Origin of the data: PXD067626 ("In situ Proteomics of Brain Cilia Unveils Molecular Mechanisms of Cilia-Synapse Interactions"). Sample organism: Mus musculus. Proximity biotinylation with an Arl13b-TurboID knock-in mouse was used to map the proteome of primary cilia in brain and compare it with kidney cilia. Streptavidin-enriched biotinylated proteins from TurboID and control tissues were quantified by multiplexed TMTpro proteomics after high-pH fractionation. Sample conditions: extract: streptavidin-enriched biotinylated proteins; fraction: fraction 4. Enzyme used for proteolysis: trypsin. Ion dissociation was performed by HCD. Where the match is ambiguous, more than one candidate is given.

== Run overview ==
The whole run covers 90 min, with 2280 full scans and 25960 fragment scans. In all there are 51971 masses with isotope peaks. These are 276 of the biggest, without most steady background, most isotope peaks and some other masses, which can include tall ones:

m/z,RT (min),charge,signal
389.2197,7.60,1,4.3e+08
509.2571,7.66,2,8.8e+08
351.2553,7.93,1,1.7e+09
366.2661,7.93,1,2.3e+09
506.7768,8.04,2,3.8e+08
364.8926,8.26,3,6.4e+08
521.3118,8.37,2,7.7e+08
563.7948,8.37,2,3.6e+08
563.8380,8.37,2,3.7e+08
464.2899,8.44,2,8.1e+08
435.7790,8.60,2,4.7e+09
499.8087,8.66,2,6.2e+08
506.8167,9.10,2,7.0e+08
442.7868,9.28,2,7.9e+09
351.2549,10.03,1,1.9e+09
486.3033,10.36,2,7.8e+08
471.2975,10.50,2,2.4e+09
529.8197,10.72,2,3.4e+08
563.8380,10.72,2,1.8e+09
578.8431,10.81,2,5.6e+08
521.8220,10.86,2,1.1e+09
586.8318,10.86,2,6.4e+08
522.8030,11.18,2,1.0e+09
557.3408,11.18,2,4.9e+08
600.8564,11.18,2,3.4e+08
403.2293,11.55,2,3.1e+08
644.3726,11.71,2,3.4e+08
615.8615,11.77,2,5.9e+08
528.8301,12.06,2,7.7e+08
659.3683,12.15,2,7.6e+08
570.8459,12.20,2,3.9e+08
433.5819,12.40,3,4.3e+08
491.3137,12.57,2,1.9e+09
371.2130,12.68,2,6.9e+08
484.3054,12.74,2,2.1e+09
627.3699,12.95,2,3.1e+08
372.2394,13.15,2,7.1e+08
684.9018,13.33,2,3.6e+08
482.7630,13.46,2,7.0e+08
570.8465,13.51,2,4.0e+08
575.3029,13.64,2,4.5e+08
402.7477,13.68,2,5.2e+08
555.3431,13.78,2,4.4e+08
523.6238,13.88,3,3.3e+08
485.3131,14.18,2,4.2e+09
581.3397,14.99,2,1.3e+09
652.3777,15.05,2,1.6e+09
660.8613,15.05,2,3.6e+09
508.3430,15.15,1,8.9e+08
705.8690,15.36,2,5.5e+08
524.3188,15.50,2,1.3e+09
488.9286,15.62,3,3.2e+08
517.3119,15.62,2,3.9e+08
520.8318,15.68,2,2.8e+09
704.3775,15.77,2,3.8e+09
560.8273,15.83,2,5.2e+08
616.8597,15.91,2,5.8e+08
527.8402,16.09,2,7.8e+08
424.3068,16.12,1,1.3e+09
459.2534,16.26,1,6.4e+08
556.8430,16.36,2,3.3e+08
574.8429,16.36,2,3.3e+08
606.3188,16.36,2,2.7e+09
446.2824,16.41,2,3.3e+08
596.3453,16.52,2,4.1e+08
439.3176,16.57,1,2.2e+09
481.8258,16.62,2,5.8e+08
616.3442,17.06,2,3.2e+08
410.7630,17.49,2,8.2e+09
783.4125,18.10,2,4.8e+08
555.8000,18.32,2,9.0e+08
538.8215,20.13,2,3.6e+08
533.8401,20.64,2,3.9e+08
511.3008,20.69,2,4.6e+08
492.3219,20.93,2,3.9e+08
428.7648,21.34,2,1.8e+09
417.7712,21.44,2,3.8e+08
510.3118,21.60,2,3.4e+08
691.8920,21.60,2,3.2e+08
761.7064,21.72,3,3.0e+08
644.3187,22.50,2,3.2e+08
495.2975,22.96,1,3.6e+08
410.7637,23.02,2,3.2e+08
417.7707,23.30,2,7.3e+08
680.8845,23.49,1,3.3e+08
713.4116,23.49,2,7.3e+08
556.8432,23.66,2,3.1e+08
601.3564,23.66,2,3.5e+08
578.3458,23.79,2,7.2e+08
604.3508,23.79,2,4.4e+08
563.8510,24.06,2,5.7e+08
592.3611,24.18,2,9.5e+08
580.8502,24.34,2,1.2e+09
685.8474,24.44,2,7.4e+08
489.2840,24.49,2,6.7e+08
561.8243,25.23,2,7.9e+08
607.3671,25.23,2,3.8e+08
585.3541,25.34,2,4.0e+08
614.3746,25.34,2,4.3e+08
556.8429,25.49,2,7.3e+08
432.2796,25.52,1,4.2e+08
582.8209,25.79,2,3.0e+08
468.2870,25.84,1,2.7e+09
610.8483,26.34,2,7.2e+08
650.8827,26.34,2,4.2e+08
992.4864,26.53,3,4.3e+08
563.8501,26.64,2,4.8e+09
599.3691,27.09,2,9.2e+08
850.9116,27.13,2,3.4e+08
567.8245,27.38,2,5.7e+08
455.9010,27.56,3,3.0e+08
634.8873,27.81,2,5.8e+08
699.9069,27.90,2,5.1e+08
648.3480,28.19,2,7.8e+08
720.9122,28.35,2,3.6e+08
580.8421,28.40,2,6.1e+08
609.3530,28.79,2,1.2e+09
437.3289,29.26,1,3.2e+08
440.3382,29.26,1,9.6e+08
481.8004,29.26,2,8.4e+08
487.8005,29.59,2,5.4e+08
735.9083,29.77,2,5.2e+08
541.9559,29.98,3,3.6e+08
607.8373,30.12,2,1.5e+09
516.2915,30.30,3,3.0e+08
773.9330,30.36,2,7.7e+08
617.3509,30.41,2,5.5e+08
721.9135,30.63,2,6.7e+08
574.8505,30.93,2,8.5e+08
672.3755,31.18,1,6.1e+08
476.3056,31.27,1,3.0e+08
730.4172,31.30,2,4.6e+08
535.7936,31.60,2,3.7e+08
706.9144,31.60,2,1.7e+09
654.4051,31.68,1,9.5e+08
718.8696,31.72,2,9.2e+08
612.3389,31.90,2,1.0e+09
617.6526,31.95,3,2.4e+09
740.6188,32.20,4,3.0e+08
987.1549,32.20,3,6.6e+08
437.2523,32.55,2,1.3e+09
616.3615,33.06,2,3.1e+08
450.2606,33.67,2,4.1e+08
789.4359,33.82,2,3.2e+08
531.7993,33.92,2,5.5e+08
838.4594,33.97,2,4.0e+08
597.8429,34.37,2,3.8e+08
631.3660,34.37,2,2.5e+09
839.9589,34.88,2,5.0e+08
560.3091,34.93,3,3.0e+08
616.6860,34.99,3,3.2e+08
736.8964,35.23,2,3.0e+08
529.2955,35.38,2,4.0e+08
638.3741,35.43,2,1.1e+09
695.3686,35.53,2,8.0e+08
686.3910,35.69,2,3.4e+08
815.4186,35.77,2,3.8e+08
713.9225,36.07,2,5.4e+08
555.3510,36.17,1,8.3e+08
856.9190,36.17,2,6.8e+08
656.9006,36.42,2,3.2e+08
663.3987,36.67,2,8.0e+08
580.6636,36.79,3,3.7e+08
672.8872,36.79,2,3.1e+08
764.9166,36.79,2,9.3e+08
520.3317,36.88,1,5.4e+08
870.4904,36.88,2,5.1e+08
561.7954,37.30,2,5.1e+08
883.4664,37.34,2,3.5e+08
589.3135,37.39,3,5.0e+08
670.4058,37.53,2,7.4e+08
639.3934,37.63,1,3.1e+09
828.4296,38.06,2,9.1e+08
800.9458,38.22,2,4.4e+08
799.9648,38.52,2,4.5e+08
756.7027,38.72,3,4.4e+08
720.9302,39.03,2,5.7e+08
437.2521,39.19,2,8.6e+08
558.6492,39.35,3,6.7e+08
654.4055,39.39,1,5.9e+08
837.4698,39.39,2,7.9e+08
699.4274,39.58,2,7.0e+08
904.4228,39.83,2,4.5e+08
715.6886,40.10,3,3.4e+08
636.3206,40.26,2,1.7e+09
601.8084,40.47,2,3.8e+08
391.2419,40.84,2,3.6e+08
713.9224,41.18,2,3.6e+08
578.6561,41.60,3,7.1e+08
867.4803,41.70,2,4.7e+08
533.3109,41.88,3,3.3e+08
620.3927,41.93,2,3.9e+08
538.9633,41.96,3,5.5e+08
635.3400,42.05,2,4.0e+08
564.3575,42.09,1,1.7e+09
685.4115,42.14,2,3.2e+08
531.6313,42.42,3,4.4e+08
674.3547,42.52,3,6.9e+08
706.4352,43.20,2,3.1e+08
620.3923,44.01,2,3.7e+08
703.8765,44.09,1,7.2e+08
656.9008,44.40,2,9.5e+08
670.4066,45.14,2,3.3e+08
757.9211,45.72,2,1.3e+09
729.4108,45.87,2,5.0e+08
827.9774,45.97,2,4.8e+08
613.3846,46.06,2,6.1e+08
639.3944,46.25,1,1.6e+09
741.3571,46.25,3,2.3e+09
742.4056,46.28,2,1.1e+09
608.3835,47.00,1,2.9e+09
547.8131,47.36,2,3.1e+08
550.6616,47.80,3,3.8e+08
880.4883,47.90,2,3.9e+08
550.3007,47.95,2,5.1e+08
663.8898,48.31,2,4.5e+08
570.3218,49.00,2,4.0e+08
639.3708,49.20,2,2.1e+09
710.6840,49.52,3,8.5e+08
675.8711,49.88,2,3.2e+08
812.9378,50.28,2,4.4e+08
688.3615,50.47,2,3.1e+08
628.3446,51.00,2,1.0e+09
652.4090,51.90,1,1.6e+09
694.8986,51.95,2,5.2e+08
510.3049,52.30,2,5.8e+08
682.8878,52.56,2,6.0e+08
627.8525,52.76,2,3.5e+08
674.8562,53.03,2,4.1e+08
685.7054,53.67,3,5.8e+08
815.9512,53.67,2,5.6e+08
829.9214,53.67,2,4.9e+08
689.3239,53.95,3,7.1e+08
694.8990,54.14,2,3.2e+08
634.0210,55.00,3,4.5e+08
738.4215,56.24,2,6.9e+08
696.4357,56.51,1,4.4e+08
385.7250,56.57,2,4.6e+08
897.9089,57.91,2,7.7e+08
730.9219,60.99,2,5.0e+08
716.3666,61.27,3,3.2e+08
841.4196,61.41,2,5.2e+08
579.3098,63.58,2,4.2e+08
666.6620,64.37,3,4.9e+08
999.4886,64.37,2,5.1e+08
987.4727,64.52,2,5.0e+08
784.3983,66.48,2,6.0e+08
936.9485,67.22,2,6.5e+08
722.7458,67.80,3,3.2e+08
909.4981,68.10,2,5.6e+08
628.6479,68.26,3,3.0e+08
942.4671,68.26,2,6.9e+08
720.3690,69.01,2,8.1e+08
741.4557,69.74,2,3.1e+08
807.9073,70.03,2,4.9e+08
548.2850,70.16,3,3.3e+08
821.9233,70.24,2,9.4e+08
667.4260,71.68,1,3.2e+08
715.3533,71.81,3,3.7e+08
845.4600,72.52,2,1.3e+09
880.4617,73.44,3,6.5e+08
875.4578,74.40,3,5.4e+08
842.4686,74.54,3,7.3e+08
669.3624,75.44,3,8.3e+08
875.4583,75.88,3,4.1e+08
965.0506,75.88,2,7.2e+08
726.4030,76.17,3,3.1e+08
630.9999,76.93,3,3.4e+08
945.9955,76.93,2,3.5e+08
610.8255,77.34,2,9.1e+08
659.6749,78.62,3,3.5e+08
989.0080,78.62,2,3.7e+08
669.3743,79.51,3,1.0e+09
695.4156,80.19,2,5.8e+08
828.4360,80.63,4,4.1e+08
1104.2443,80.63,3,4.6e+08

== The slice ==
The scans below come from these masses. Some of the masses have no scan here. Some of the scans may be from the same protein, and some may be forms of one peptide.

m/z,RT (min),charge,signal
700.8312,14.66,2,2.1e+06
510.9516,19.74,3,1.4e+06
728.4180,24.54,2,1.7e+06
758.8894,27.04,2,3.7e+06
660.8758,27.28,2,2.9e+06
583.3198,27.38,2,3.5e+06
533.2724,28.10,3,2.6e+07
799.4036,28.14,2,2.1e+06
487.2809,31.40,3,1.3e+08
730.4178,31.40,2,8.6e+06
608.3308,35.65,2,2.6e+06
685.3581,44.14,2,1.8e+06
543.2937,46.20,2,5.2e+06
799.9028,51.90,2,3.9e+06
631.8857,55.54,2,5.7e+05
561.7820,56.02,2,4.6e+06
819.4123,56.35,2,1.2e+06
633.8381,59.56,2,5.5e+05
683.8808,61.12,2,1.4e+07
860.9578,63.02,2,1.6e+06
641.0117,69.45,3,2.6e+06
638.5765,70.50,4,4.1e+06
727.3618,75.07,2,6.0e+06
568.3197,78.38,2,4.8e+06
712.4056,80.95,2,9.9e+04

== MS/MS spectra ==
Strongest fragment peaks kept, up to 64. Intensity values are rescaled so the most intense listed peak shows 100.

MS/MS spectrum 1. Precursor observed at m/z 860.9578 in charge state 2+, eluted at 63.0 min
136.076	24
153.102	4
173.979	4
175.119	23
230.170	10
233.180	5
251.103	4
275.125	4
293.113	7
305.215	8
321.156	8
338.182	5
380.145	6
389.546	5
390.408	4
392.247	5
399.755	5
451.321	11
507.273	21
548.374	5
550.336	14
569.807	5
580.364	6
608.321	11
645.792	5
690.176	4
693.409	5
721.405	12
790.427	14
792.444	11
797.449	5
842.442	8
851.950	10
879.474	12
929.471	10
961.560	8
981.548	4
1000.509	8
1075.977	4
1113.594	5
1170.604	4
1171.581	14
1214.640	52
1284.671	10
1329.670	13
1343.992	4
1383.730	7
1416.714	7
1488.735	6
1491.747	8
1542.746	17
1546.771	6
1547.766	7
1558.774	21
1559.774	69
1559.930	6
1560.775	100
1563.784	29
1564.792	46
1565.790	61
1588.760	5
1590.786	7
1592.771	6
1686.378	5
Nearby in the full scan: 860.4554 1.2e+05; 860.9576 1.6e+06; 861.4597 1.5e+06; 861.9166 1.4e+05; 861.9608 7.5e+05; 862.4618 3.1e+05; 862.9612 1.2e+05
First choice: [TMTpro]-SDTIASYELVYR
ID confidence: 99%
Source protein: Receptor-type tyrosine-protein phosphatase delta (Ptprd, Q64487)
Assignments: 175.119 (y1) | 338.182 (y2) | 550.336 (y4) | 842.442 (y6) | 929.471 (y7) | 1000.509 (y8) | 1113.594 (y9) | 1214.640 (y10) | 1329.670 (y11) | 392.247 (b1) | 507.273 (b2) | 608.321 (b3) | 721.405 (b4) | 792.444 (b5) | 879.474 (b6) | 1171.581 (b8) | 1284.671 (b9) | 1383.730 (b10) | 321.156 (y2-NH3) | 693.409 (a4) | 851.950 (p-H2O 2+) | 380.145 (int SYE) | 136.076 (immonium Y) | 305.215 (tag ion)

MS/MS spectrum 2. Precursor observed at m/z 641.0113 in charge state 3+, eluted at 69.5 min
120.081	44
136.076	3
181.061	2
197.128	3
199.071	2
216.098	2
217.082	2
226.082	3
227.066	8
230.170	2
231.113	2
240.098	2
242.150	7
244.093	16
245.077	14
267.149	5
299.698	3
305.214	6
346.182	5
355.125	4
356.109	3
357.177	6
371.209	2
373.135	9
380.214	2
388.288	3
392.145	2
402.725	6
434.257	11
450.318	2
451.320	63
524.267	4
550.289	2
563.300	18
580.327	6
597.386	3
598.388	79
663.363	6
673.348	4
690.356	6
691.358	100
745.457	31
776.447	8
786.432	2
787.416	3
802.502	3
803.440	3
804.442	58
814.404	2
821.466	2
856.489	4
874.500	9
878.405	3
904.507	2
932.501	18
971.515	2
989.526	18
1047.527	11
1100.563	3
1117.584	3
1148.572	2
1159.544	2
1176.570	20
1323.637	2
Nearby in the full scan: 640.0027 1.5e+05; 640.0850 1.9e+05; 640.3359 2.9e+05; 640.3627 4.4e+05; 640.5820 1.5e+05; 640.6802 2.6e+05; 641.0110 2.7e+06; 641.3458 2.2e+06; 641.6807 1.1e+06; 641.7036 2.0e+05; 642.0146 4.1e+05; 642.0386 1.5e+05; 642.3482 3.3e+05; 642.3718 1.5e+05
First choice: [TMTpro]-EEQIQDEFFK[TMTpro]
ID confidence: 99%
Source protein: Damage-control phosphatase ARMT1 (Armt1, A6H630)
Assignments: 451.320 (y1) | 598.388 (y2) | 299.698 (y2 2+) | 745.457 (y3) | 874.500 (y4) | 989.526 (y5) | 1117.584 (y6) | 434.257 (b1) | 563.300 (b2) | 691.358 (b3) | 804.442 (b4) | 932.501 (b5) | 1047.527 (b6) | 1176.570 (b7) | 1323.637 (b8) | 856.489 (y4-H2O) | 971.515 (y5-H2O) | 1100.563 (y6-NH3) | 550.289 (y6-H2O 2+) | 673.348 (b3-H2O) | 786.432 (b4-H2O) | 787.416 (b4-NH3) | 1159.544 (b7-NH3) | 663.363 (a3) | 776.447 (a4) | 904.507 (a5) | 1148.572 (a7) | 216.098 (int QD-CO) | 217.082 (int DE-CO) | 227.066 (int DE-H2O) | 242.150 (int QI) | 244.093 (int QD) | 245.077 (int DE) | 355.125 (int QDE-H2O) | 357.177 (int IQD) | 373.135 (int QDE) | 392.145 (int DEF) | 120.081 (immonium F) | 305.214 (tag ion)

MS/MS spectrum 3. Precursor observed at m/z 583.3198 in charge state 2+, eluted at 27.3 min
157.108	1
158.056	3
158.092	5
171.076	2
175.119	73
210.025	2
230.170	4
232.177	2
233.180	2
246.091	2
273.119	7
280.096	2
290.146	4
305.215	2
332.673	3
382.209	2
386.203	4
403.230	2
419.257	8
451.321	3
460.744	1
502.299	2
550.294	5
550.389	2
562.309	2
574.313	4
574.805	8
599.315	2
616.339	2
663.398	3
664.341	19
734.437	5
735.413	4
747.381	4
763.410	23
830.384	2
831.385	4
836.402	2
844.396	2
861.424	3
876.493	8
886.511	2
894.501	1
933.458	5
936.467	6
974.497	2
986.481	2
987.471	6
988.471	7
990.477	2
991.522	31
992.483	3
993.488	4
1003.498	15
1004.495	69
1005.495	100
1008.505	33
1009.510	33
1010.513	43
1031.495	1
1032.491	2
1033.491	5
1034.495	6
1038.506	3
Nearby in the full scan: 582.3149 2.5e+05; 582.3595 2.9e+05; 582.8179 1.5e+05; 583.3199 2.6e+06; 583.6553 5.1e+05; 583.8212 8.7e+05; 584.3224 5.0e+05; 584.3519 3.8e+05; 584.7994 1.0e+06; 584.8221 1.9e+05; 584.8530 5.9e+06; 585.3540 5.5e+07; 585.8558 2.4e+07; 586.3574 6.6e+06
First choice: [TMTpro]-NMNVIDR
ID confidence: 99%
Source protein: Puromycin-sensitive aminopeptidase (Npepps, Q11011)
Assignments: 175.119 (y1) | 290.146 (y2) | 403.230 (y3) | 502.299 (y4) | 616.339 (y5) | 747.381 (y6) | 419.257 (b1) | 550.294 (b2) | 664.341 (b3) | 763.410 (b4) | 876.493 (b5) | 991.522 (b6) | 157.108 (y1-H2O) | 158.092 (y1-NH3) | 273.119 (y2-NH3) | 386.203 (y3-NH3) | 599.315 (y5-NH3) | 974.497 (b6-NH3) | 735.413 (a4) | 574.313 (p-H2O 2+) | 574.805 (p-NH3 2+) | 305.215 (tag ion)

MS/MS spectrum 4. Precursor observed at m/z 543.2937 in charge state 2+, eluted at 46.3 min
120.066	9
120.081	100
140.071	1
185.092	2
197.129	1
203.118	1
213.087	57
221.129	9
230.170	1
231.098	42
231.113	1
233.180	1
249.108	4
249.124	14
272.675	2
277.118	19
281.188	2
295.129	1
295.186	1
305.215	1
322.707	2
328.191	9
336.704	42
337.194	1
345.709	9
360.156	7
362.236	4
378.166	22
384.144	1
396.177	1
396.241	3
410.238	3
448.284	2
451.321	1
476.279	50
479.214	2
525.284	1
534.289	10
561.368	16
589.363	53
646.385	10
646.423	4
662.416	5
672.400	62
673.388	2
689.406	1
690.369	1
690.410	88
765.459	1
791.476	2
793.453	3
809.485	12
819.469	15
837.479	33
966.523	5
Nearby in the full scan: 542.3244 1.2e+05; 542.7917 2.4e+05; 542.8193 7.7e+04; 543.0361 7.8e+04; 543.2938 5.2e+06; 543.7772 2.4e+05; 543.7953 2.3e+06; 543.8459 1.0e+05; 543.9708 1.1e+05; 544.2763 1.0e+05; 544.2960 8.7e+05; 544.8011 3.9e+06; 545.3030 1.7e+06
First choice: [TMTpro]-GNITFET
ID confidence: 99%
Source protein: Secernin-3 (Scrn3, Q3TMH2) (or a close relative)
Assignments: 120.066 (y1) | 249.108 (y2) | 396.177 (y3) | 362.236 (b1) | 476.279 (b2) | 589.363 (b3) | 690.410 (b4) | 837.479 (b5) | 966.523 (b6) | 231.098 (y2-H2O) | 378.166 (y3-H2O) | 479.214 (y4-H2O) | 672.400 (b4-H2O) | 673.388 (b4-NH3) | 819.469 (b5-H2O) | 448.284 (a2) | 561.368 (a3) | 662.416 (a4) | 809.485 (a5) | 534.289 (p-H2O 2+) | 221.129 (int TF-CO) | 231.113 (int TF-H2O) | 249.124 (int TF) | 277.118 (int FE) | 120.081 (immonium F) | 305.215 (tag ion)

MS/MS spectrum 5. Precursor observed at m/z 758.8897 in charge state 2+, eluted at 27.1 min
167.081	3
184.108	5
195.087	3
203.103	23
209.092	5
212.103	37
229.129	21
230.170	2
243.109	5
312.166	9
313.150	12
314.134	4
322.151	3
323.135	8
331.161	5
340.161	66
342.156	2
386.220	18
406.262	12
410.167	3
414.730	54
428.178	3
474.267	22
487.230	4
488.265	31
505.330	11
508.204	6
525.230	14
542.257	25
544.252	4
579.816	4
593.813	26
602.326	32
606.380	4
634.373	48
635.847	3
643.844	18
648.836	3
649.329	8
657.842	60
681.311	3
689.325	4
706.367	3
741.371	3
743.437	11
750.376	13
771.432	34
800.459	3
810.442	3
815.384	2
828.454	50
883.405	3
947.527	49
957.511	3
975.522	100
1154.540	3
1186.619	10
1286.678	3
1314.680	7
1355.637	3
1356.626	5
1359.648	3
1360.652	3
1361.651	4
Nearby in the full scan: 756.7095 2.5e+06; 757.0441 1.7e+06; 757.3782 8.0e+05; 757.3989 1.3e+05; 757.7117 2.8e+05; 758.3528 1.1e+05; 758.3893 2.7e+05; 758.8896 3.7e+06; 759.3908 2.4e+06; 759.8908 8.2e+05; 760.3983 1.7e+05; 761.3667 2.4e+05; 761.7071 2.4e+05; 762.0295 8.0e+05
First choice: [TMTpro]-TVEHGFPNQPS
ID confidence: 99%
Source protein: Lethal(2) giant larvae protein homolog 1 (Llgl1, Q80Y17)
Assignments: 203.103 (y2) | 331.161 (y3) | 542.257 (y5) | 689.325 (y6) | 883.405 (y8) | 406.262 (b1) | 505.330 (b2) | 634.373 (b3) | 771.432 (b4) | 828.454 (b5) | 414.730 (b5 2+) | 975.522 (b6) | 488.265 (b6 2+) | 1186.619 (b8) | 593.813 (b8 2+) | 1314.680 (b9) | 657.842 (b9 2+) | 706.367 (b10 2+) | 313.150 (y3-H2O) | 314.134 (y3-NH3) | 428.178 (y4-NH3) | 525.230 (y5-NH3) | 810.442 (b5-H2O) | 957.511 (b6-H2O) | 648.836 (b9-H2O 2+) | 649.329 (b9-NH3 2+) | 606.380 (a3) | 743.437 (a4) | 800.459 (a5) | 947.527 (a6) | 1286.678 (a9) | 750.376 (p-NH3 2+) | 184.108 (int PN-CO) | 195.087 (int HG) | 212.103 (int PN) | 243.109 (int NQ) | 340.161 (int PNQ) | 342.156 (int HGF) | 487.230 (int FPNQ)

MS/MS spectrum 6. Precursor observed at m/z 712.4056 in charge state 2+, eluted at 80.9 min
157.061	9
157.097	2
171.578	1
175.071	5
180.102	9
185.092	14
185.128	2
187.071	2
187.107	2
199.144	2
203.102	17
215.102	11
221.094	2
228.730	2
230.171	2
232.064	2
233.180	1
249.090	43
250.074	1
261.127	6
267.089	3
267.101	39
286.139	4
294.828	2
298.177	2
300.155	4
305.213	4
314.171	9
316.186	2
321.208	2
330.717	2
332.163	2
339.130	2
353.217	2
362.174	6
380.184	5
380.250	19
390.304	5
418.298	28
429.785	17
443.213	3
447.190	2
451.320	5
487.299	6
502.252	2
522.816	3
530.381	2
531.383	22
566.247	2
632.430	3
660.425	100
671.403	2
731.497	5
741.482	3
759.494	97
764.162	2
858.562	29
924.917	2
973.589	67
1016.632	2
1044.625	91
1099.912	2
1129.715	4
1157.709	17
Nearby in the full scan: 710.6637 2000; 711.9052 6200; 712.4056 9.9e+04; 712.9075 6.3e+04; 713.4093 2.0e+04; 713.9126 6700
First choice: [TMTpro]-IIEVVDAIM[Oxidation]T
ID confidence: 99%
Source protein: ATP-dependent 6-phosphofructokinase, platelet type (Pfkp, Q9WUA3)
Assignments: 267.101 (y2) | 380.184 (y3) | 566.247 (y5) | 418.298 (b1) | 531.383 (b2) | 660.425 (b3) | 759.494 (b4) | 858.562 (b5) | 973.589 (b6) | 1044.625 (b7) | 1157.709 (b8) | 203.102 (y2-CH4SO) | 249.090 (y2-H2O) | 316.186 (y3-CH4SO) | 362.174 (y3-H2O) | 502.252 (y5-CH4SO) | 741.482 (b4-H2O) | 390.304 (a1) | 632.430 (a3) | 731.497 (a4) | 1016.632 (a7) | 1129.715 (a8) | 185.128 (int AI) | 187.071 (int DA) | 187.107 (int VD-CO) | 199.144 (int VV) | 215.102 (int VD) | 261.127 (int IM[Oxidation]) | 286.139 (int VDA) | 300.155 (int DAI) | 314.171 (int VVD) | 332.163 (int AIM[Oxidation]) | 443.213 (int EVVD) | 447.190 (int DAIM[Oxidation]) | 305.213 (tag ion)

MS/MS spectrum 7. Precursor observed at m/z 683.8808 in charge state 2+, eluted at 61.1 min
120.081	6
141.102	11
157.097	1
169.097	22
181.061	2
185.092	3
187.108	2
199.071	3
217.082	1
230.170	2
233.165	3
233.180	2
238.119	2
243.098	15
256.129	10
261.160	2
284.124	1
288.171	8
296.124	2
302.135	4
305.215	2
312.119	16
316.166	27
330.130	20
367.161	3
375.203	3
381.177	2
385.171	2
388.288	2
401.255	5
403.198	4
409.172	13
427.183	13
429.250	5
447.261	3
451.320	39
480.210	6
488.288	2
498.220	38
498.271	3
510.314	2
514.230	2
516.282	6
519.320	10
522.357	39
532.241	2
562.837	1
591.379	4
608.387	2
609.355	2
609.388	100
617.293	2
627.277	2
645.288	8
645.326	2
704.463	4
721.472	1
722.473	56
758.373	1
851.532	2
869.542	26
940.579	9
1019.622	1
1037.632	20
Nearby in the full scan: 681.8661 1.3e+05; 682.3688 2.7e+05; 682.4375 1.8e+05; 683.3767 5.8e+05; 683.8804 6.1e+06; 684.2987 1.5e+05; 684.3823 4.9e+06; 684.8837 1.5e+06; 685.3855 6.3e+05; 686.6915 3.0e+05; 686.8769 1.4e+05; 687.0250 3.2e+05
First choice: [Acetyl]-AESPAFLSAK[TMTpro]
ID confidence: 99%
Source protein: Damage-control phosphatase ARMT1 (Armt1, A6H630)
Assignments: 451.320 (y1) | 522.357 (y2) | 609.388 (y3) | 722.473 (y4) | 869.542 (y5) | 940.579 (y6) | 1037.632 (y7) | 519.320 (y7 2+) | 562.837 (y8 2+) | 243.098 (b2) | 330.130 (b3) | 427.183 (b4) | 498.220 (b5) | 645.288 (b6) | 758.373 (b7) | 591.379 (y3-H2O) | 704.463 (y4-H2O) | 851.532 (y5-H2O) | 1019.622 (y7-H2O) | 510.314 (y7-H2O 2+) | 312.119 (b3-H2O) | 409.172 (b4-H2O) | 480.210 (b5-H2O) | 627.277 (b6-H2O) | 302.135 (a3) | 617.293 (a6) | 141.102 (int PA-CO) | 157.097 (int SP-CO) | 169.097 (int PA) | 185.092 (int SP) | 199.071 (int ES-H2O) | 217.082 (int ES) | 233.165 (int FL-CO) | 238.119 (int SPA-H2O) | 256.129 (int SPA) | 261.160 (int FL) | 316.166 (int PAF) | 385.171 (int ESPA) | 403.198 (int SPAF) | 429.250 (int PAFL) | 516.282 (int PAFLS) | 120.081 (immonium F) | 305.215 (tag ion)

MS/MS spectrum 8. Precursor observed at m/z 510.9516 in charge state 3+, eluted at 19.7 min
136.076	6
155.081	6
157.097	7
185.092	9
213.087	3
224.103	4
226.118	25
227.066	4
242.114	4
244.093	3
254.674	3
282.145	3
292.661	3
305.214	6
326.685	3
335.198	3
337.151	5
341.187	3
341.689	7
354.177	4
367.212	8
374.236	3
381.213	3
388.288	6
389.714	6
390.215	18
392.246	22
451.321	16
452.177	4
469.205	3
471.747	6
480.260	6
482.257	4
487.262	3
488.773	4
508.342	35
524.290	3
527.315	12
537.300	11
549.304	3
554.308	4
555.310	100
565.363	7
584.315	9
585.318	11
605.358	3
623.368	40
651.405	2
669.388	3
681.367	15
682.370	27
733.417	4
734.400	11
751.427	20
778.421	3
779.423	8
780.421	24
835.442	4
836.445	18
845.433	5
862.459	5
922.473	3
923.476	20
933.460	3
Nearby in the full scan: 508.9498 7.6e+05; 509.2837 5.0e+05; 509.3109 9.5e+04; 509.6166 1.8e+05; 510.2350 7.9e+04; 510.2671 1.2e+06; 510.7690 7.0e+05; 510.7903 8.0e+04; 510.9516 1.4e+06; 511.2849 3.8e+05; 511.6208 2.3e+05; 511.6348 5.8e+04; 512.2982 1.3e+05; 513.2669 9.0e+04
First choice: [TMTpro]-SYPQQDGK[TMTpro]
ID confidence: 99%
Source protein: Prolyl endopeptidase (Prep, Q9QUR6)
Assignments: 451.321 (y1) | 508.342 (y2) | 254.674 (y2 2+) | 623.368 (y3) | 751.427 (y4) | 488.773 (y6 2+) | 392.246 (b1) | 555.310 (b2) | 780.421 (b4) | 605.358 (y3-H2O) | 733.417 (y4-H2O) | 734.400 (y4-NH3) | 367.212 (y4-H2O 2+) | 862.459 (y5-NH3) | 480.260 (y6-NH3 2+) | 537.300 (b2-H2O) | 527.315 (a2) | 226.118 (int PQ) | 244.093 (int QD) | 354.177 (int PQQ) | 469.205 (int PQQD) | 136.076 (immonium Y) | 305.214 (tag ion)

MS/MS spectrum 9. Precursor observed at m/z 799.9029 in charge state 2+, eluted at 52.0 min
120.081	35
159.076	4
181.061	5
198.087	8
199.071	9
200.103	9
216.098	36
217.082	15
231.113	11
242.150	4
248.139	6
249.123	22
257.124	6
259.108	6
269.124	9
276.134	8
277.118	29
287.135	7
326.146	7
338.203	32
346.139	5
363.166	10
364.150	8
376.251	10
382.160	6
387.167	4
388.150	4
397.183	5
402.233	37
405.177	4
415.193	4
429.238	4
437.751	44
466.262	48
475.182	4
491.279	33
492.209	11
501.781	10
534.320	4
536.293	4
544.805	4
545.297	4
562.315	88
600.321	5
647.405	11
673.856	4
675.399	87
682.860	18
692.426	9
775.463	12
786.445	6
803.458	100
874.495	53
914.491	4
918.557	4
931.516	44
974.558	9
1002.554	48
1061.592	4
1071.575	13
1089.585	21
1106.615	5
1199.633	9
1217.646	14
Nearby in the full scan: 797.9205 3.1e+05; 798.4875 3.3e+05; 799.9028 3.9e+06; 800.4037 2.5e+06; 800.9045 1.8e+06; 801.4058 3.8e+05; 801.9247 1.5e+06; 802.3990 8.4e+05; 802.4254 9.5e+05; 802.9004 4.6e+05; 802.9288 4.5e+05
First choice: [TMTpro]-ADALQAGASQFES
ID confidence: 99%
Source protein: Vesicle-associated membrane protein 1 (Vamp1, Q62442)
Assignments: 382.160 (y3) | 376.251 (b1) | 491.279 (b2) | 562.315 (b3) | 675.399 (b4) | 803.458 (b5) | 874.495 (b6) | 931.516 (b7) | 1002.554 (b8) | 1089.585 (b9) | 1217.646 (b10) | 217.082 (y2-H2O) | 364.150 (y3-H2O) | 492.209 (y4-H2O) | 914.491 (b7-NH3) | 1071.575 (b9-H2O) | 1199.633 (b10-H2O) | 534.320 (a3) | 647.405 (a4) | 775.463 (a5) | 974.558 (a8) | 1061.592 (a9) | 159.076 (int AS) | 198.087 (int SQ-H2O) | 200.103 (int QA) | 216.098 (int SQ) | 242.150 (int LQ) | 248.139 (int QF-CO) | 249.123 (int FE-CO) | 257.124 (int QAG) | 259.108 (int FE-H2O) | 269.124 (int ASQ-H2O) | 276.134 (int QF) | 277.118 (int FE) | 287.135 (int ASQ) | 363.166 (int SQF) | 387.167 (int QFE-H2O) | 405.177 (int QFE) | 120.081 (immonium F)

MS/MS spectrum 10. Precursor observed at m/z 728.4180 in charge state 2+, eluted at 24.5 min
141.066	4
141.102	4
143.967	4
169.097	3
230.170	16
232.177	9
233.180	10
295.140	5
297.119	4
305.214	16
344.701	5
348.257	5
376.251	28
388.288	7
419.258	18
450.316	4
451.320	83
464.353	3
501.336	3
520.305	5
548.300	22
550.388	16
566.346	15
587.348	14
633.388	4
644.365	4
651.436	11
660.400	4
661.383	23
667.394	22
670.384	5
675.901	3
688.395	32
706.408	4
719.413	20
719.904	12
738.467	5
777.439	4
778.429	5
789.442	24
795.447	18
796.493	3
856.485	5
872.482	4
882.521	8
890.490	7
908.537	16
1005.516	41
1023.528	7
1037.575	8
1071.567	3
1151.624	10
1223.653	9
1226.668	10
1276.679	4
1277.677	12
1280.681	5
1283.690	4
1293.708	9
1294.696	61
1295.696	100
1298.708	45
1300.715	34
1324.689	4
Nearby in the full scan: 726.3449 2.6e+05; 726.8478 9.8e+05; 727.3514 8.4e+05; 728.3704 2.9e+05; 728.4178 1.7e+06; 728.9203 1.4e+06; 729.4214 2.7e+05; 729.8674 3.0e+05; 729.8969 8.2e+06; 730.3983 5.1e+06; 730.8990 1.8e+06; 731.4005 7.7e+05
First choice: [TMTpro]-NELQTDK[TMTpro]
ID confidence: 99%
Source protein: Damage-control phosphatase ARMT1 (Armt1, A6H630)
Assignments: 451.320 (y1) | 566.346 (y2) | 667.394 (y3) | 795.447 (y4) | 908.537 (y5) | 1037.575 (y6) | 419.258 (b1) | 548.300 (b2) | 661.383 (b3) | 789.442 (b4) | 890.490 (b5) | 1005.516 (b6) | 777.439 (y4-H2O) | 778.429 (y4-NH3) | 872.482 (b5-H2O) | 520.305 (a2) | 633.388 (a3) | 719.413 (p-H2O 2+) | 719.904 (p-NH3 2+) | 305.214 (tag ion)

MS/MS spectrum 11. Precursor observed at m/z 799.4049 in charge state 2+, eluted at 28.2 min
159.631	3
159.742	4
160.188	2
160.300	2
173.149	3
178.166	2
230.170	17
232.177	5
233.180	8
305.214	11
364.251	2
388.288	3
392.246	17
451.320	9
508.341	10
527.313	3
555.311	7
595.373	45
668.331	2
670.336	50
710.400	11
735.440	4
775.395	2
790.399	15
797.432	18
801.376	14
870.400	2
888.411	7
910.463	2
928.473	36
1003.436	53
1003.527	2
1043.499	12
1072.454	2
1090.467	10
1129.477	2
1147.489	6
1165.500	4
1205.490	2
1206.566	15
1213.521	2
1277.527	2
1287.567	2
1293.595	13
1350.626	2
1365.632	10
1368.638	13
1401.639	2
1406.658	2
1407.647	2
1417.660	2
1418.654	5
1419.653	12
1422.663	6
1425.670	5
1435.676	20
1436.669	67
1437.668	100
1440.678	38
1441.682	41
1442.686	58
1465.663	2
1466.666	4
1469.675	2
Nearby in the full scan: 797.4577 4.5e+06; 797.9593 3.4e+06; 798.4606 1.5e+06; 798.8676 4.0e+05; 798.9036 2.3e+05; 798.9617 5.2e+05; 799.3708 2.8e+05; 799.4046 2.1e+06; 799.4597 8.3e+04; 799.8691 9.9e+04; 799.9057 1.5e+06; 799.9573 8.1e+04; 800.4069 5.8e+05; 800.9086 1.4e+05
First choice: [TMTpro]-SYDMSDSGK[TMTpro]
ID confidence: 99%
Source protein: ATP-dependent 6-phosphofructokinase, platelet type (Pfkp, Q9WUA3)
Assignments: 451.320 (y1) | 508.341 (y2) | 595.373 (y3) | 710.400 (y4) | 797.432 (y5) | 928.473 (y6) | 1043.499 (y7) | 1206.566 (y8) | 392.246 (b1) | 555.311 (b2) | 670.336 (b3) | 801.376 (b4) | 888.411 (b5) | 1003.436 (b6) | 1090.467 (b7) | 1147.489 (b8) | 910.463 (y6-H2O) | 870.400 (b5-H2O) | 1072.454 (b7-H2O) | 1129.477 (b8-H2O) | 364.251 (a1) | 527.313 (a2) | 790.399 (p-H2O 2+) | 305.214 (tag ion)

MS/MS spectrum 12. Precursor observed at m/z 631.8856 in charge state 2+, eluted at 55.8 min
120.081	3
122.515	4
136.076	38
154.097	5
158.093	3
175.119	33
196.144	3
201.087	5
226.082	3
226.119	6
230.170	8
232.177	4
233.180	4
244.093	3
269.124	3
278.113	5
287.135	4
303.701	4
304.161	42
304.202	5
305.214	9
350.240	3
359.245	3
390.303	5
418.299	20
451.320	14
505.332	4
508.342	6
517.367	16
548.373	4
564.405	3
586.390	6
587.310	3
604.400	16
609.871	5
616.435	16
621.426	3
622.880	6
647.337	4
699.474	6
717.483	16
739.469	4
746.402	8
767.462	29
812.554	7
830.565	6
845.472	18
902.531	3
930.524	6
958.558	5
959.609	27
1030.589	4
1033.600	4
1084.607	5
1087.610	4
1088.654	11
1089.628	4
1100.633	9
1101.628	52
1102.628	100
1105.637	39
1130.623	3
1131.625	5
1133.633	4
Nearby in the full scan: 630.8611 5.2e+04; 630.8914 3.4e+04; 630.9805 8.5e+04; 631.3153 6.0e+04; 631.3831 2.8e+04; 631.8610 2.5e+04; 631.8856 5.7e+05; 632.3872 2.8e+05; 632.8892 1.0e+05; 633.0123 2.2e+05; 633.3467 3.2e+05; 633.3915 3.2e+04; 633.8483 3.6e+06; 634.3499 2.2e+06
First choice: [TMTpro]-LVVTIEER
ID confidence: 99%
Source protein: Guanylate-binding protein 3 (Gbp3, Q61107)
Assignments: 175.119 (y1) | 304.161 (y2) | 647.337 (y5) | 746.402 (y6) | 845.472 (y7) | 418.299 (b1) | 517.367 (b2) | 616.435 (b3) | 717.483 (b4) | 830.565 (b5) | 959.609 (b6) | 1088.654 (b7) | 158.093 (y1-NH3) | 287.135 (y2-NH3) | 699.474 (b4-H2O) | 812.554 (b5-H2O) | 390.303 (a1) | 622.880 (p-H2O 2+) | 305.214 (tag ion)

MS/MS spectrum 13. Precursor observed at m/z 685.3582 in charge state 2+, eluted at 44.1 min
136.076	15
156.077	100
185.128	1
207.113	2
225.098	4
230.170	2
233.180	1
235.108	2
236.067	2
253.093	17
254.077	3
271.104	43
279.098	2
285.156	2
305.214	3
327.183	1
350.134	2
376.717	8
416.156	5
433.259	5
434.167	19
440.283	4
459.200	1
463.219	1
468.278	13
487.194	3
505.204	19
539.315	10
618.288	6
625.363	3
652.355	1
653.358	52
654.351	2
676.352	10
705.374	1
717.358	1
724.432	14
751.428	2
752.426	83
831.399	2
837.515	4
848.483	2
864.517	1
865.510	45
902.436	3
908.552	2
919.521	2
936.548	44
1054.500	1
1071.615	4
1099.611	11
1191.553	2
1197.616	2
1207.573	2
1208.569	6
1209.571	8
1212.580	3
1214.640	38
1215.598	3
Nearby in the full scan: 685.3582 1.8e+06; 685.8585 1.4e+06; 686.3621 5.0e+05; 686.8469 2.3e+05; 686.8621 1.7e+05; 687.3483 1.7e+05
First choice: [TMTpro]-YANVIAYDH
ID confidence: 99%
Source protein: Receptor-type tyrosine-protein phosphatase delta (Ptprd, Q64487) (or a close relative)
Assignments: 156.077 (y1) | 271.104 (y2) | 434.167 (y3) | 505.204 (y4) | 618.288 (y5) | 717.358 (y6) | 831.399 (y7) | 902.436 (y8) | 468.278 (b1) | 539.315 (b2) | 653.358 (b3) | 752.426 (b4) | 865.510 (b5) | 936.548 (b6) | 1099.611 (b7) | 1214.640 (b8) | 253.093 (y2-H2O) | 416.156 (y3-H2O) | 487.194 (y4-H2O) | 848.483 (b5-NH3) | 919.521 (b6-NH3) | 1197.616 (b8-NH3) | 440.283 (a1) | 625.363 (a3) | 724.432 (a4) | 837.515 (a5) | 908.552 (a6) | 1071.615 (a7) | 676.352 (p-H2O 2+) | 185.128 (int IA) | 207.113 (int AY-CO) | 235.108 (int AY) | 279.098 (int YD) | 285.156 (int ANV) | 350.134 (int AYD) | 463.219 (int IAYD) | 136.076 (immonium Y) | 305.214 (tag ion)

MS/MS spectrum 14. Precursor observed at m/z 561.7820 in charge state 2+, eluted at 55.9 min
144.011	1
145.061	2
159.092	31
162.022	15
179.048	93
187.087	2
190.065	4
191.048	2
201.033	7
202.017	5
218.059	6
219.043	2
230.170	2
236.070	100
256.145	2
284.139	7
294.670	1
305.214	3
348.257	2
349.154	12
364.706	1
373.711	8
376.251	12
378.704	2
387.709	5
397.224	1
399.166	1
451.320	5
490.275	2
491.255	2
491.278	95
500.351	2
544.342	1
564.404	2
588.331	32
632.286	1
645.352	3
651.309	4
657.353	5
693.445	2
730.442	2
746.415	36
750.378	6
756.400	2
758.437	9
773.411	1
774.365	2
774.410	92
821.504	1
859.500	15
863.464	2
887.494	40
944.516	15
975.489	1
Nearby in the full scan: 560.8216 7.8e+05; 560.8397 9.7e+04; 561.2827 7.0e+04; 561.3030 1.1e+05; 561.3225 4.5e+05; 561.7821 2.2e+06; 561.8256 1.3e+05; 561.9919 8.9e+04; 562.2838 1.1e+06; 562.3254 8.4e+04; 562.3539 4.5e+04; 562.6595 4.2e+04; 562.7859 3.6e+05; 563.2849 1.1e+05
First choice: [TMTpro]-ADPWLGC[Carbamidomethyl]
ID confidence: 99%
Source protein: Small ribosomal subunit protein bS21m (Mrps21, P58059)
Assignments: 179.048 (y1) | 236.070 (y2) | 349.154 (y3) | 632.286 (y5) | 376.251 (b1) | 491.278 (b2) | 588.331 (b3) | 774.410 (b4) | 887.494 (b5) | 944.516 (b6) | 218.059 (y2-H2O) | 756.400 (b4-H2O) | 348.257 (a1) | 746.415 (a4) | 859.500 (a5) | 256.145 (int PW-CO) | 284.139 (int PW) | 397.224 (int PWL) | 399.166 (int DPW) | 159.092 (immonium W) | 305.214 (tag ion)

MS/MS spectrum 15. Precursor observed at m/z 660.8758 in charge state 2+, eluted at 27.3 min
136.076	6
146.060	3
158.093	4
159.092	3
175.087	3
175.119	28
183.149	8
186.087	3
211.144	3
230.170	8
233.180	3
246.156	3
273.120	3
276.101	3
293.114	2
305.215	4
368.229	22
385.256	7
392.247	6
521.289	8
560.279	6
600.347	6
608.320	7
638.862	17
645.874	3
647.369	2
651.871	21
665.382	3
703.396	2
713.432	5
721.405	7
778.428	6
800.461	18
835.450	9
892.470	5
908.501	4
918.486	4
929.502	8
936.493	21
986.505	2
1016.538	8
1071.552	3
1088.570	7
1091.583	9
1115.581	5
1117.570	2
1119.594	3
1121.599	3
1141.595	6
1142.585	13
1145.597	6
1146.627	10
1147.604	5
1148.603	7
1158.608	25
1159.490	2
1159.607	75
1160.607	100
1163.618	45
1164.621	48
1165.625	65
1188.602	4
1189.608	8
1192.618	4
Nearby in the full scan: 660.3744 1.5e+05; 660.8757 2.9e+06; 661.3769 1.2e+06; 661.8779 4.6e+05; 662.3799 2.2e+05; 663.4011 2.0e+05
First choice: [TMTpro]-SESIGGTPIR
ID confidence: 99%
Source protein: Receptor-type tyrosine-protein phosphatase delta (Ptprd, Q64487)
Assignments: 175.119 (y1) | 385.256 (y3) | 600.347 (y6) | 713.432 (y7) | 800.461 (y8) | 929.502 (y9) | 392.247 (b1) | 521.289 (b2) | 608.320 (b3) | 721.405 (b4) | 778.428 (b5) | 835.450 (b6) | 936.493 (b7) | 1146.627 (b9) | 158.093 (y1-NH3) | 368.229 (y3-NH3) | 703.396 (b4-H2O) | 918.486 (b7-H2O) | 908.501 (a7) | 651.871 (p-H2O 2+) | 305.215 (tag ion)

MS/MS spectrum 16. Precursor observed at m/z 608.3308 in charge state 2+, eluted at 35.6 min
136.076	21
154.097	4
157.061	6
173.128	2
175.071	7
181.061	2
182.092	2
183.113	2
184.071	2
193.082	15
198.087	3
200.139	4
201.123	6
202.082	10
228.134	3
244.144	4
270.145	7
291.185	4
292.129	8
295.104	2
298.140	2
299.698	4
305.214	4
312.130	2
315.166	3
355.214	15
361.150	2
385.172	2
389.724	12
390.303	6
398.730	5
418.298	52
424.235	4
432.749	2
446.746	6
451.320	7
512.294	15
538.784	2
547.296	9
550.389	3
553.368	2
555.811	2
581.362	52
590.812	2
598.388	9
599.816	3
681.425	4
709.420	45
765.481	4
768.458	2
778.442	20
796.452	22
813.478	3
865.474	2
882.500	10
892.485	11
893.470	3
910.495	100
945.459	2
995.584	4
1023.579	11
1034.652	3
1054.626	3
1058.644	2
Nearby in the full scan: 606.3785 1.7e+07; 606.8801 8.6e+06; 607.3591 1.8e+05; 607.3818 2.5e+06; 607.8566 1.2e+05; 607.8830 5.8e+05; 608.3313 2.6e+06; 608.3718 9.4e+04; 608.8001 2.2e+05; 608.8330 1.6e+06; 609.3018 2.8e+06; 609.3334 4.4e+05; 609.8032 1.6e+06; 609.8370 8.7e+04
First choice: [TMTpro]-IYQSNISS
ID confidence: 98%
Source protein: Secernin-3 (Scrn3, Q3TMH2)
Assignments: 193.082 (y2) | 418.298 (b1) | 581.362 (b2) | 709.420 (b3) | 796.452 (b4) | 910.495 (b5) | 1023.579 (b6) | 175.071 (y2-H2O) | 778.442 (b4-H2O) | 892.485 (b5-H2O) | 893.470 (b5-NH3) | 390.303 (a1) | 553.368 (a2) | 681.425 (a3) | 768.458 (a4) | 882.500 (a5) | 995.584 (a6) | 599.816 (p-NH3 2+) | 173.128 (int IS-CO) | 183.113 (int IS-H2O) | 184.071 (int SN-H2O) | 200.139 (int NI-CO) | 201.123 (int IS) | 202.082 (int SN) | 228.134 (int NI) | 292.129 (int YQ) | 315.166 (int SNI) | 136.076 (immonium Y) | 305.214 (tag ion)

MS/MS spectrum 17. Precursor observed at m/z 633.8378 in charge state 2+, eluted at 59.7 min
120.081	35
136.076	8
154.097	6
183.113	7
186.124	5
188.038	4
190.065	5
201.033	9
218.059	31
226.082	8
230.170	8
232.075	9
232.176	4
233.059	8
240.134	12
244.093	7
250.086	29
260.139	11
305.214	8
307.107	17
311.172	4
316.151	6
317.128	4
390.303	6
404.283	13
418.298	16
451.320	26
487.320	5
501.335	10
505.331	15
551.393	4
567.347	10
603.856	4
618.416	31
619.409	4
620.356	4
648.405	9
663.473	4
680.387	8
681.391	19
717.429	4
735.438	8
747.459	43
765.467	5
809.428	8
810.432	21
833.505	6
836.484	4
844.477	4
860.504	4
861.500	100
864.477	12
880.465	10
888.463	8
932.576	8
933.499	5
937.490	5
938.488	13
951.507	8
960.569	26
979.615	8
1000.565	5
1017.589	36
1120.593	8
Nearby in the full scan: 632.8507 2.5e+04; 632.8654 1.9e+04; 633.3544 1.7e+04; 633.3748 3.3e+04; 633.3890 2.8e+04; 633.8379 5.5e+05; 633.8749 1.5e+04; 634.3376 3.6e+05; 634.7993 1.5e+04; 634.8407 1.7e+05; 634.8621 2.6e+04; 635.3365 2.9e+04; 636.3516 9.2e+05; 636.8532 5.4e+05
First choice: [TMTpro]-ISLENVGC[Carbamidomethyl]A
ID confidence: 99%
Source protein: Protein phosphatase Mn(2+)-dependent 1K (Ppm1k, Q8BXN7)
Assignments: 250.086 (y2) | 307.107 (y3) | 418.298 (b1) | 505.331 (b2) | 618.416 (b3) | 747.459 (b4) | 861.500 (b5) | 960.569 (b6) | 1017.589 (b7) | 232.075 (y2-H2O) | 487.320 (b2-H2O) | 844.477 (b5-NH3) | 1000.565 (b7-NH3) | 390.303 (a1) | 833.505 (a5) | 932.576 (a6) | 190.065 (int GC[Carbamidomethyl]-CO) | 218.059 (int GC[Carbamidomethyl]) | 226.082 (int EN-H2O) | 244.093 (int EN) | 317.128 (int VGC[Carbamidomethyl]) | 305.214 (tag ion)

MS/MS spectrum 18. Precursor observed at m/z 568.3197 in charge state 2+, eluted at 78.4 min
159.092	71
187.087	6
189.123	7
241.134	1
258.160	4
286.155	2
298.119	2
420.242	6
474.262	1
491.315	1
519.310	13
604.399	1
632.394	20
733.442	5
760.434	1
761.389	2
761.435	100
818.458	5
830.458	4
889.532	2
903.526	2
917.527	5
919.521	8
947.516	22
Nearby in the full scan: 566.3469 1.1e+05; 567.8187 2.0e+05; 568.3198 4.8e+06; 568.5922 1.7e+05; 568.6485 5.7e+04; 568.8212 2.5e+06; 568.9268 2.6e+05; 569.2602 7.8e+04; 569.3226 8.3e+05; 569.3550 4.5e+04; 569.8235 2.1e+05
First choice: [TMTpro]-DVLEWVA
ID confidence: 95%
Source protein: Prolyl endopeptidase (Prep, Q9QUR6)
Assignments: 189.123 (y2) | 420.242 (b1) | 519.310 (b2) | 632.394 (b3) | 761.435 (b4) | 947.516 (b5) | 491.315 (a2) | 604.399 (a3) | 733.442 (a4) | 919.521 (a5) | 258.160 (int WV-CO) | 286.155 (int WV) | 159.092 (immonium W)

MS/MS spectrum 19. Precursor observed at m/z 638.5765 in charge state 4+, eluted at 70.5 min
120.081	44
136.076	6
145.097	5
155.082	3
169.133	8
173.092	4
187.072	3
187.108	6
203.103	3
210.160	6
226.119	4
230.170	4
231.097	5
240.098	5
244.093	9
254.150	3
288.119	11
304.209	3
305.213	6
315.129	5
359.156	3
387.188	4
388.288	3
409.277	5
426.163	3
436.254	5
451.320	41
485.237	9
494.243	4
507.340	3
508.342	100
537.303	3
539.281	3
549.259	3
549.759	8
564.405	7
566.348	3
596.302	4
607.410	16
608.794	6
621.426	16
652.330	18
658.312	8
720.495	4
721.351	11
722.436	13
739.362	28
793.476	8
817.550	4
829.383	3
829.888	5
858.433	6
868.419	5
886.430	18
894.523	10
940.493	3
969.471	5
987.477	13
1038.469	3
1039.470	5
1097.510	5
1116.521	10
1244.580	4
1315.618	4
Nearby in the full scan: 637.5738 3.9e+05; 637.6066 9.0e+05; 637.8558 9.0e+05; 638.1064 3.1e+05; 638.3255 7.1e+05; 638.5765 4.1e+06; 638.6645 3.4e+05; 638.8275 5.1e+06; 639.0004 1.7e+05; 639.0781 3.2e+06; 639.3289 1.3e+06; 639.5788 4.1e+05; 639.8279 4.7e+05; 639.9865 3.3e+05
First choice: [TMTpro]-MTDSFTEQADQVTADVGK[TMTpro]
ID confidence: 99%
Source protein: Dihydropteridine reductase (Qdpr, Q8BVI4)
Assignments: 451.320 (y1) | 508.342 (y2) | 607.410 (y3) | 304.209 (y3 2+) | 722.436 (y4) | 793.476 (y5) | 894.523 (y6) | 436.254 (b1) | 537.303 (b2) | 652.330 (b3) | 739.362 (b4) | 886.430 (b5) | 987.477 (b6) | 1116.521 (b7) | 1244.580 (b8) | 1315.618 (b9) | 721.351 (b4-H2O) | 868.419 (b5-H2O) | 969.471 (b6-H2O) | 858.433 (a5) | 145.097 (int TA-CO) | 155.082 (int TA-H2O) | 173.092 (int TA) | 187.072 (int AD) | 203.103 (int TE-CO) | 231.097 (int TE) | 244.093 (int DQ) | 288.119 (int TAD) | 315.129 (int QAD) | 359.156 (int TEQ) | 387.188 (int VTAD) | 120.081 (immonium F) | 305.213 (tag ion)

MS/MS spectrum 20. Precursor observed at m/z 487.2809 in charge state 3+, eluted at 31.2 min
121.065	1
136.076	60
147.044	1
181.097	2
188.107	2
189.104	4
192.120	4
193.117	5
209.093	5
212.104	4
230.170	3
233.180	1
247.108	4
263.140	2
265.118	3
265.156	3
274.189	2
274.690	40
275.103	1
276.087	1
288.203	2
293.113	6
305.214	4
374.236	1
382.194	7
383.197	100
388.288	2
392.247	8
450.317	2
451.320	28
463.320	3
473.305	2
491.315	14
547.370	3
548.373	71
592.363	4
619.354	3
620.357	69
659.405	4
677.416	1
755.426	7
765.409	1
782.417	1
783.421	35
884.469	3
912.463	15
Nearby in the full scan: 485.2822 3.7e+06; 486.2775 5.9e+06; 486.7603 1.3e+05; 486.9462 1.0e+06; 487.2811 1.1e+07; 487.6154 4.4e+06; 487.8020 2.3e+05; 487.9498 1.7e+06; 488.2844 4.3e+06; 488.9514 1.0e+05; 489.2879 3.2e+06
First choice: [TMTpro]-SLDYEPK[TMTpro]
ID confidence: 95%
Source protein: Zinc finger with KRAB and SCAN domains 5 (Zkscan5, F6SSC9)
Assignments: 451.320 (y1) | 548.373 (y2) | 274.690 (y2 2+) | 677.416 (y3) | 392.247 (b1) | 620.357 (b3) | 783.421 (b4) | 912.463 (b5) | 659.405 (y3-H2O) | 765.409 (b4-H2O) | 592.363 (a3) | 755.426 (a4) | 884.469 (a5) | 265.118 (int YE-CO) | 275.103 (int YE-H2O) | 293.113 (int YE) | 136.076 (immonium Y) | 305.214 (tag ion)

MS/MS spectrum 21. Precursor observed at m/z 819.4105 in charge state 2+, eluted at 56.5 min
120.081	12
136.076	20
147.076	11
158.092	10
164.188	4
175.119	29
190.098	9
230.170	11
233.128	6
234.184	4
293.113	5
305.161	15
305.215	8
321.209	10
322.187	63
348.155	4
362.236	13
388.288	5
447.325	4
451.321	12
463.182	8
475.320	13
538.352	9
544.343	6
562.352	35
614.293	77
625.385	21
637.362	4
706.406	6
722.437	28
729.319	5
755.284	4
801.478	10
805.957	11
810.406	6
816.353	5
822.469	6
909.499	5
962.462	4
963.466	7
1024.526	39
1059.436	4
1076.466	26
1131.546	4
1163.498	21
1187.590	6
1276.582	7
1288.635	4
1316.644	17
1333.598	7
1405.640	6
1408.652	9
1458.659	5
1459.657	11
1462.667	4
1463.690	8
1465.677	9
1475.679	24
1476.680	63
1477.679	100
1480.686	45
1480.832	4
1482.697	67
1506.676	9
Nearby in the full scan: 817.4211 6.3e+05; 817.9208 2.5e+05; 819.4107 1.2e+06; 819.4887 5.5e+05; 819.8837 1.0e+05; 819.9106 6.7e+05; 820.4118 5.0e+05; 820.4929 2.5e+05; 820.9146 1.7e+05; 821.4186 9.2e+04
First choice: [TMTpro]-GLSPYSDYEFR
ID confidence: 99%
Source protein: Receptor-type tyrosine-protein phosphatase delta (Ptprd, Q64487)
Assignments: 175.119 (y1) | 322.187 (y2) | 614.293 (y4) | 729.319 (y5) | 816.353 (y6) | 1076.466 (y8) | 1163.498 (y9) | 1276.582 (y10) | 362.236 (b1) | 475.320 (b2) | 562.352 (b3) | 822.469 (b5) | 909.499 (b6) | 1024.526 (b7) | 1187.590 (b8) | 1316.644 (b9) | 1463.690 (b10) | 158.092 (y1-NH3) | 305.161 (y2-NH3) | 1059.436 (y8-NH3) | 544.343 (b3-H2O) | 447.325 (a2) | 1288.635 (a9) | 810.406 (p-H2O 2+) | 293.113 (int YE) | 348.155 (int SPY) | 463.182 (int PYSD) | 755.284 (int PYSDYE) | 120.081 (immonium F) | 136.076 (immonium Y) | 305.215 (tag ion)

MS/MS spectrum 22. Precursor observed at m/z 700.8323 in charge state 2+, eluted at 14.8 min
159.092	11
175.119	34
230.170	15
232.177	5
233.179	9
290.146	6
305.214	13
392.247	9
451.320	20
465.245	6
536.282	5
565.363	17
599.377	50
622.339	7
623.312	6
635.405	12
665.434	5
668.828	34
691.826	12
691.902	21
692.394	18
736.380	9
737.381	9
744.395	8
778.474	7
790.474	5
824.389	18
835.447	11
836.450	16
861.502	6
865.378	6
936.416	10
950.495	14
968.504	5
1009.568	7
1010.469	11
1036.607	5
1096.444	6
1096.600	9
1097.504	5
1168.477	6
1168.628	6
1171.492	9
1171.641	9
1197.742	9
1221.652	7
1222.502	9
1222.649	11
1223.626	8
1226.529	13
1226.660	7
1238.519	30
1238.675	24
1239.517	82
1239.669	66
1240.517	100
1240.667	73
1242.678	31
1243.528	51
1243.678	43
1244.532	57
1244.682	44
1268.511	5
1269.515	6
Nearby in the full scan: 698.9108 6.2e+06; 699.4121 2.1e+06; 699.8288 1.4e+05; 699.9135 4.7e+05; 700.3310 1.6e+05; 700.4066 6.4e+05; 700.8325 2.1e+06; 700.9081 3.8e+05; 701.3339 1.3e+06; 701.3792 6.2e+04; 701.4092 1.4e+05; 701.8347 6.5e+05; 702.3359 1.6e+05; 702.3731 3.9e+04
First choice: [TMTpro]-C[Carbamidomethyl]ASSNWSER
ID confidence: 90%
Source protein: CLIP-associating protein 2 (Clasp2, Q8BRT1) (or a close relative)
Assignments: 175.119 (y1) | 865.378 (y7) | 936.416 (y8) | 465.245 (b1) | 536.282 (b2) | 623.312 (b3) | 824.389 (b5) | 1010.469 (b6) | 1097.504 (b7) | 691.826 (p-H2O 2+) | 159.092 (immonium W) | 305.214 (tag ion)

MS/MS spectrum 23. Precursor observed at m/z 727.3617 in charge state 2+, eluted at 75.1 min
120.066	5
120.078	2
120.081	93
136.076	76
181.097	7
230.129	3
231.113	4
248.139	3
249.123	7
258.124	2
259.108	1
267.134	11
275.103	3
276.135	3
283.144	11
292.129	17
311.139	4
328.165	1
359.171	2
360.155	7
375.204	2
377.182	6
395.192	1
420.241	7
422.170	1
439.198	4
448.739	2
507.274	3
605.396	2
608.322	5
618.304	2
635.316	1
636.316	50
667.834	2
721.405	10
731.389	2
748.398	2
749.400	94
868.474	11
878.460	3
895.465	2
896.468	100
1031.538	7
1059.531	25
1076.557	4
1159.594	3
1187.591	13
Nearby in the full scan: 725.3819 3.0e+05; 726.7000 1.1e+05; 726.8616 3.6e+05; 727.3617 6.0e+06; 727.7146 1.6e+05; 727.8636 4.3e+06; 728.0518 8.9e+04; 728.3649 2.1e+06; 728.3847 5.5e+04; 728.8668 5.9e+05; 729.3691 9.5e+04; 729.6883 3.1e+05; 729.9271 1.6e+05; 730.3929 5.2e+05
First choice: [TMTpro]-DSEIFYQFT
ID confidence: 99%
Source protein: Prolyl endopeptidase (Prep, Q9QUR6)
Assignments: 120.066 (y1) | 267.134 (y2) | 395.192 (y3) | 420.241 (b1) | 507.274 (b2) | 636.316 (b3) | 749.400 (b4) | 896.468 (b5) | 1059.531 (b6) | 1187.591 (b7) | 249.123 (y2-H2O) | 377.182 (y3-H2O) | 618.304 (b3-H2O) | 731.389 (b4-H2O) | 878.460 (b5-H2O) | 608.322 (a3) | 721.405 (a4) | 868.474 (a5) | 1031.538 (a6) | 1159.594 (a7) | 248.139 (int QF-CO) | 276.135 (int QF) | 283.144 (int FY-CO) | 292.129 (int YQ) | 311.139 (int FY) | 439.198 (int FYQ) | 120.081 (immonium F) | 136.076 (immonium Y)

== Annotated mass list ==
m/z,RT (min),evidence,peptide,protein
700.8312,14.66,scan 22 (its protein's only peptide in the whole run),[TMTpro]-C[Carbamidomethyl]ASSNWSER,Clasp2 (or a close relative) (rests on one peptide)
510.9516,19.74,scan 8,[TMTpro]-SYPQQDGK[TMTpro],Prep
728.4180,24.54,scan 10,[TMTpro]-NELQTDK[TMTpro],Armt1
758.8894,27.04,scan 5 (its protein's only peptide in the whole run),[TMTpro]-TVEHGFPNQPS,Llgl1 (rests on one peptide)
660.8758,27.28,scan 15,[TMTpro]-SESIGGTPIR,Ptprd
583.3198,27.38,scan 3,[TMTpro]-NMNVIDR,Npepps
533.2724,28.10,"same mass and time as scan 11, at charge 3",[TMTpro]-SYDMSDSGK[TMTpro],Pfkp
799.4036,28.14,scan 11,[TMTpro]-SYDMSDSGK[TMTpro],Pfkp
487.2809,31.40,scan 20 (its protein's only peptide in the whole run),[TMTpro]-SLDYEPK[TMTpro],Zkscan5 (rests on one peptide)
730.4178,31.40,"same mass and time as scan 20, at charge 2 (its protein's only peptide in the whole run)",[TMTpro]-SLDYEPK[TMTpro],Zkscan5 (rests on one peptide)
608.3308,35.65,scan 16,[TMTpro]-IYQSNISS,Scrn3
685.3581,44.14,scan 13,[TMTpro]-YANVIAYDH,Ptprd (or a close relative)
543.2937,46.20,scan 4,[TMTpro]-GNITFET,Scrn3 (or a close relative)
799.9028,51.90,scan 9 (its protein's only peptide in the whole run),[TMTpro]-ADALQAGASQFES,Vamp1 (rests on one peptide)
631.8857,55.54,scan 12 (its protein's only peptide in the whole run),[TMTpro]-LVVTIEER,Gbp3 (rests on one peptide)
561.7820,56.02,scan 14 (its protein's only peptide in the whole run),[TMTpro]-ADPWLGC[Carbamidomethyl],Mrps21 (rests on one peptide)
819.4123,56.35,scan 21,[TMTpro]-GLSPYSDYEFR,Ptprd
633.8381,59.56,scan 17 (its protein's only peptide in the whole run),[TMTpro]-ISLENVGC[Carbamidomethyl]A,Ppm1k (rests on one peptide)
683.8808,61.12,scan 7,[Acetyl]-AESPAFLSAK[TMTpro],Armt1
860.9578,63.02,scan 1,[TMTpro]-SDTIASYELVYR,Ptprd
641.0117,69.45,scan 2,[TMTpro]-EEQIQDEFFK[TMTpro],Armt1
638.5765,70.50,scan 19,[TMTpro]-MTDSFTEQADQVTADVGK[TMTpro],Qdpr
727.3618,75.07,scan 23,[TMTpro]-DSEIFYQFT,Prep
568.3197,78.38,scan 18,[TMTpro]-DVLEWVA,Prep
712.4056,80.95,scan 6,[TMTpro]-IIEVVDAIM[Oxidation]T,Pfkp

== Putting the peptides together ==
- Scans 1, 13, 15 and 21: 4 peptides of Receptor-type tyrosine-protein phosphatase delta (Ptprd, Q64487). These scans cover residues 180-189, 382-392, 541-552 and 1386-1394 of its 1912 residues. 1 of the peptides could also come from a close relative.
- Scans 2, 7 and 10: 3 peptides of Damage-control phosphatase ARMT1 (Armt1, A6H630). These scans cover residues 2-11, 67-73 and 173-182 of its 439 residues.
- Scans 4 and 16: 2 peptides of Secernin-3 (Scrn3, Q3TMH2). These scans cover residues 250-256 and 411-418 of its 418 residues. 1 of the peptides could also come from a close relative.
- Scans 6 and 11: 2 peptides of ATP-dependent 6-phosphofructokinase, platelet type (Pfkp, Q9WUA3). These scans cover residues 193-202 and 766-774 of its 784 residues.
- Scans 8, 18 and 23: 3 peptides of Prolyl endopeptidase (Prep, Q9QUR6). These scans cover residues 189-196, 336-342 and 391-399 of its 710 residues.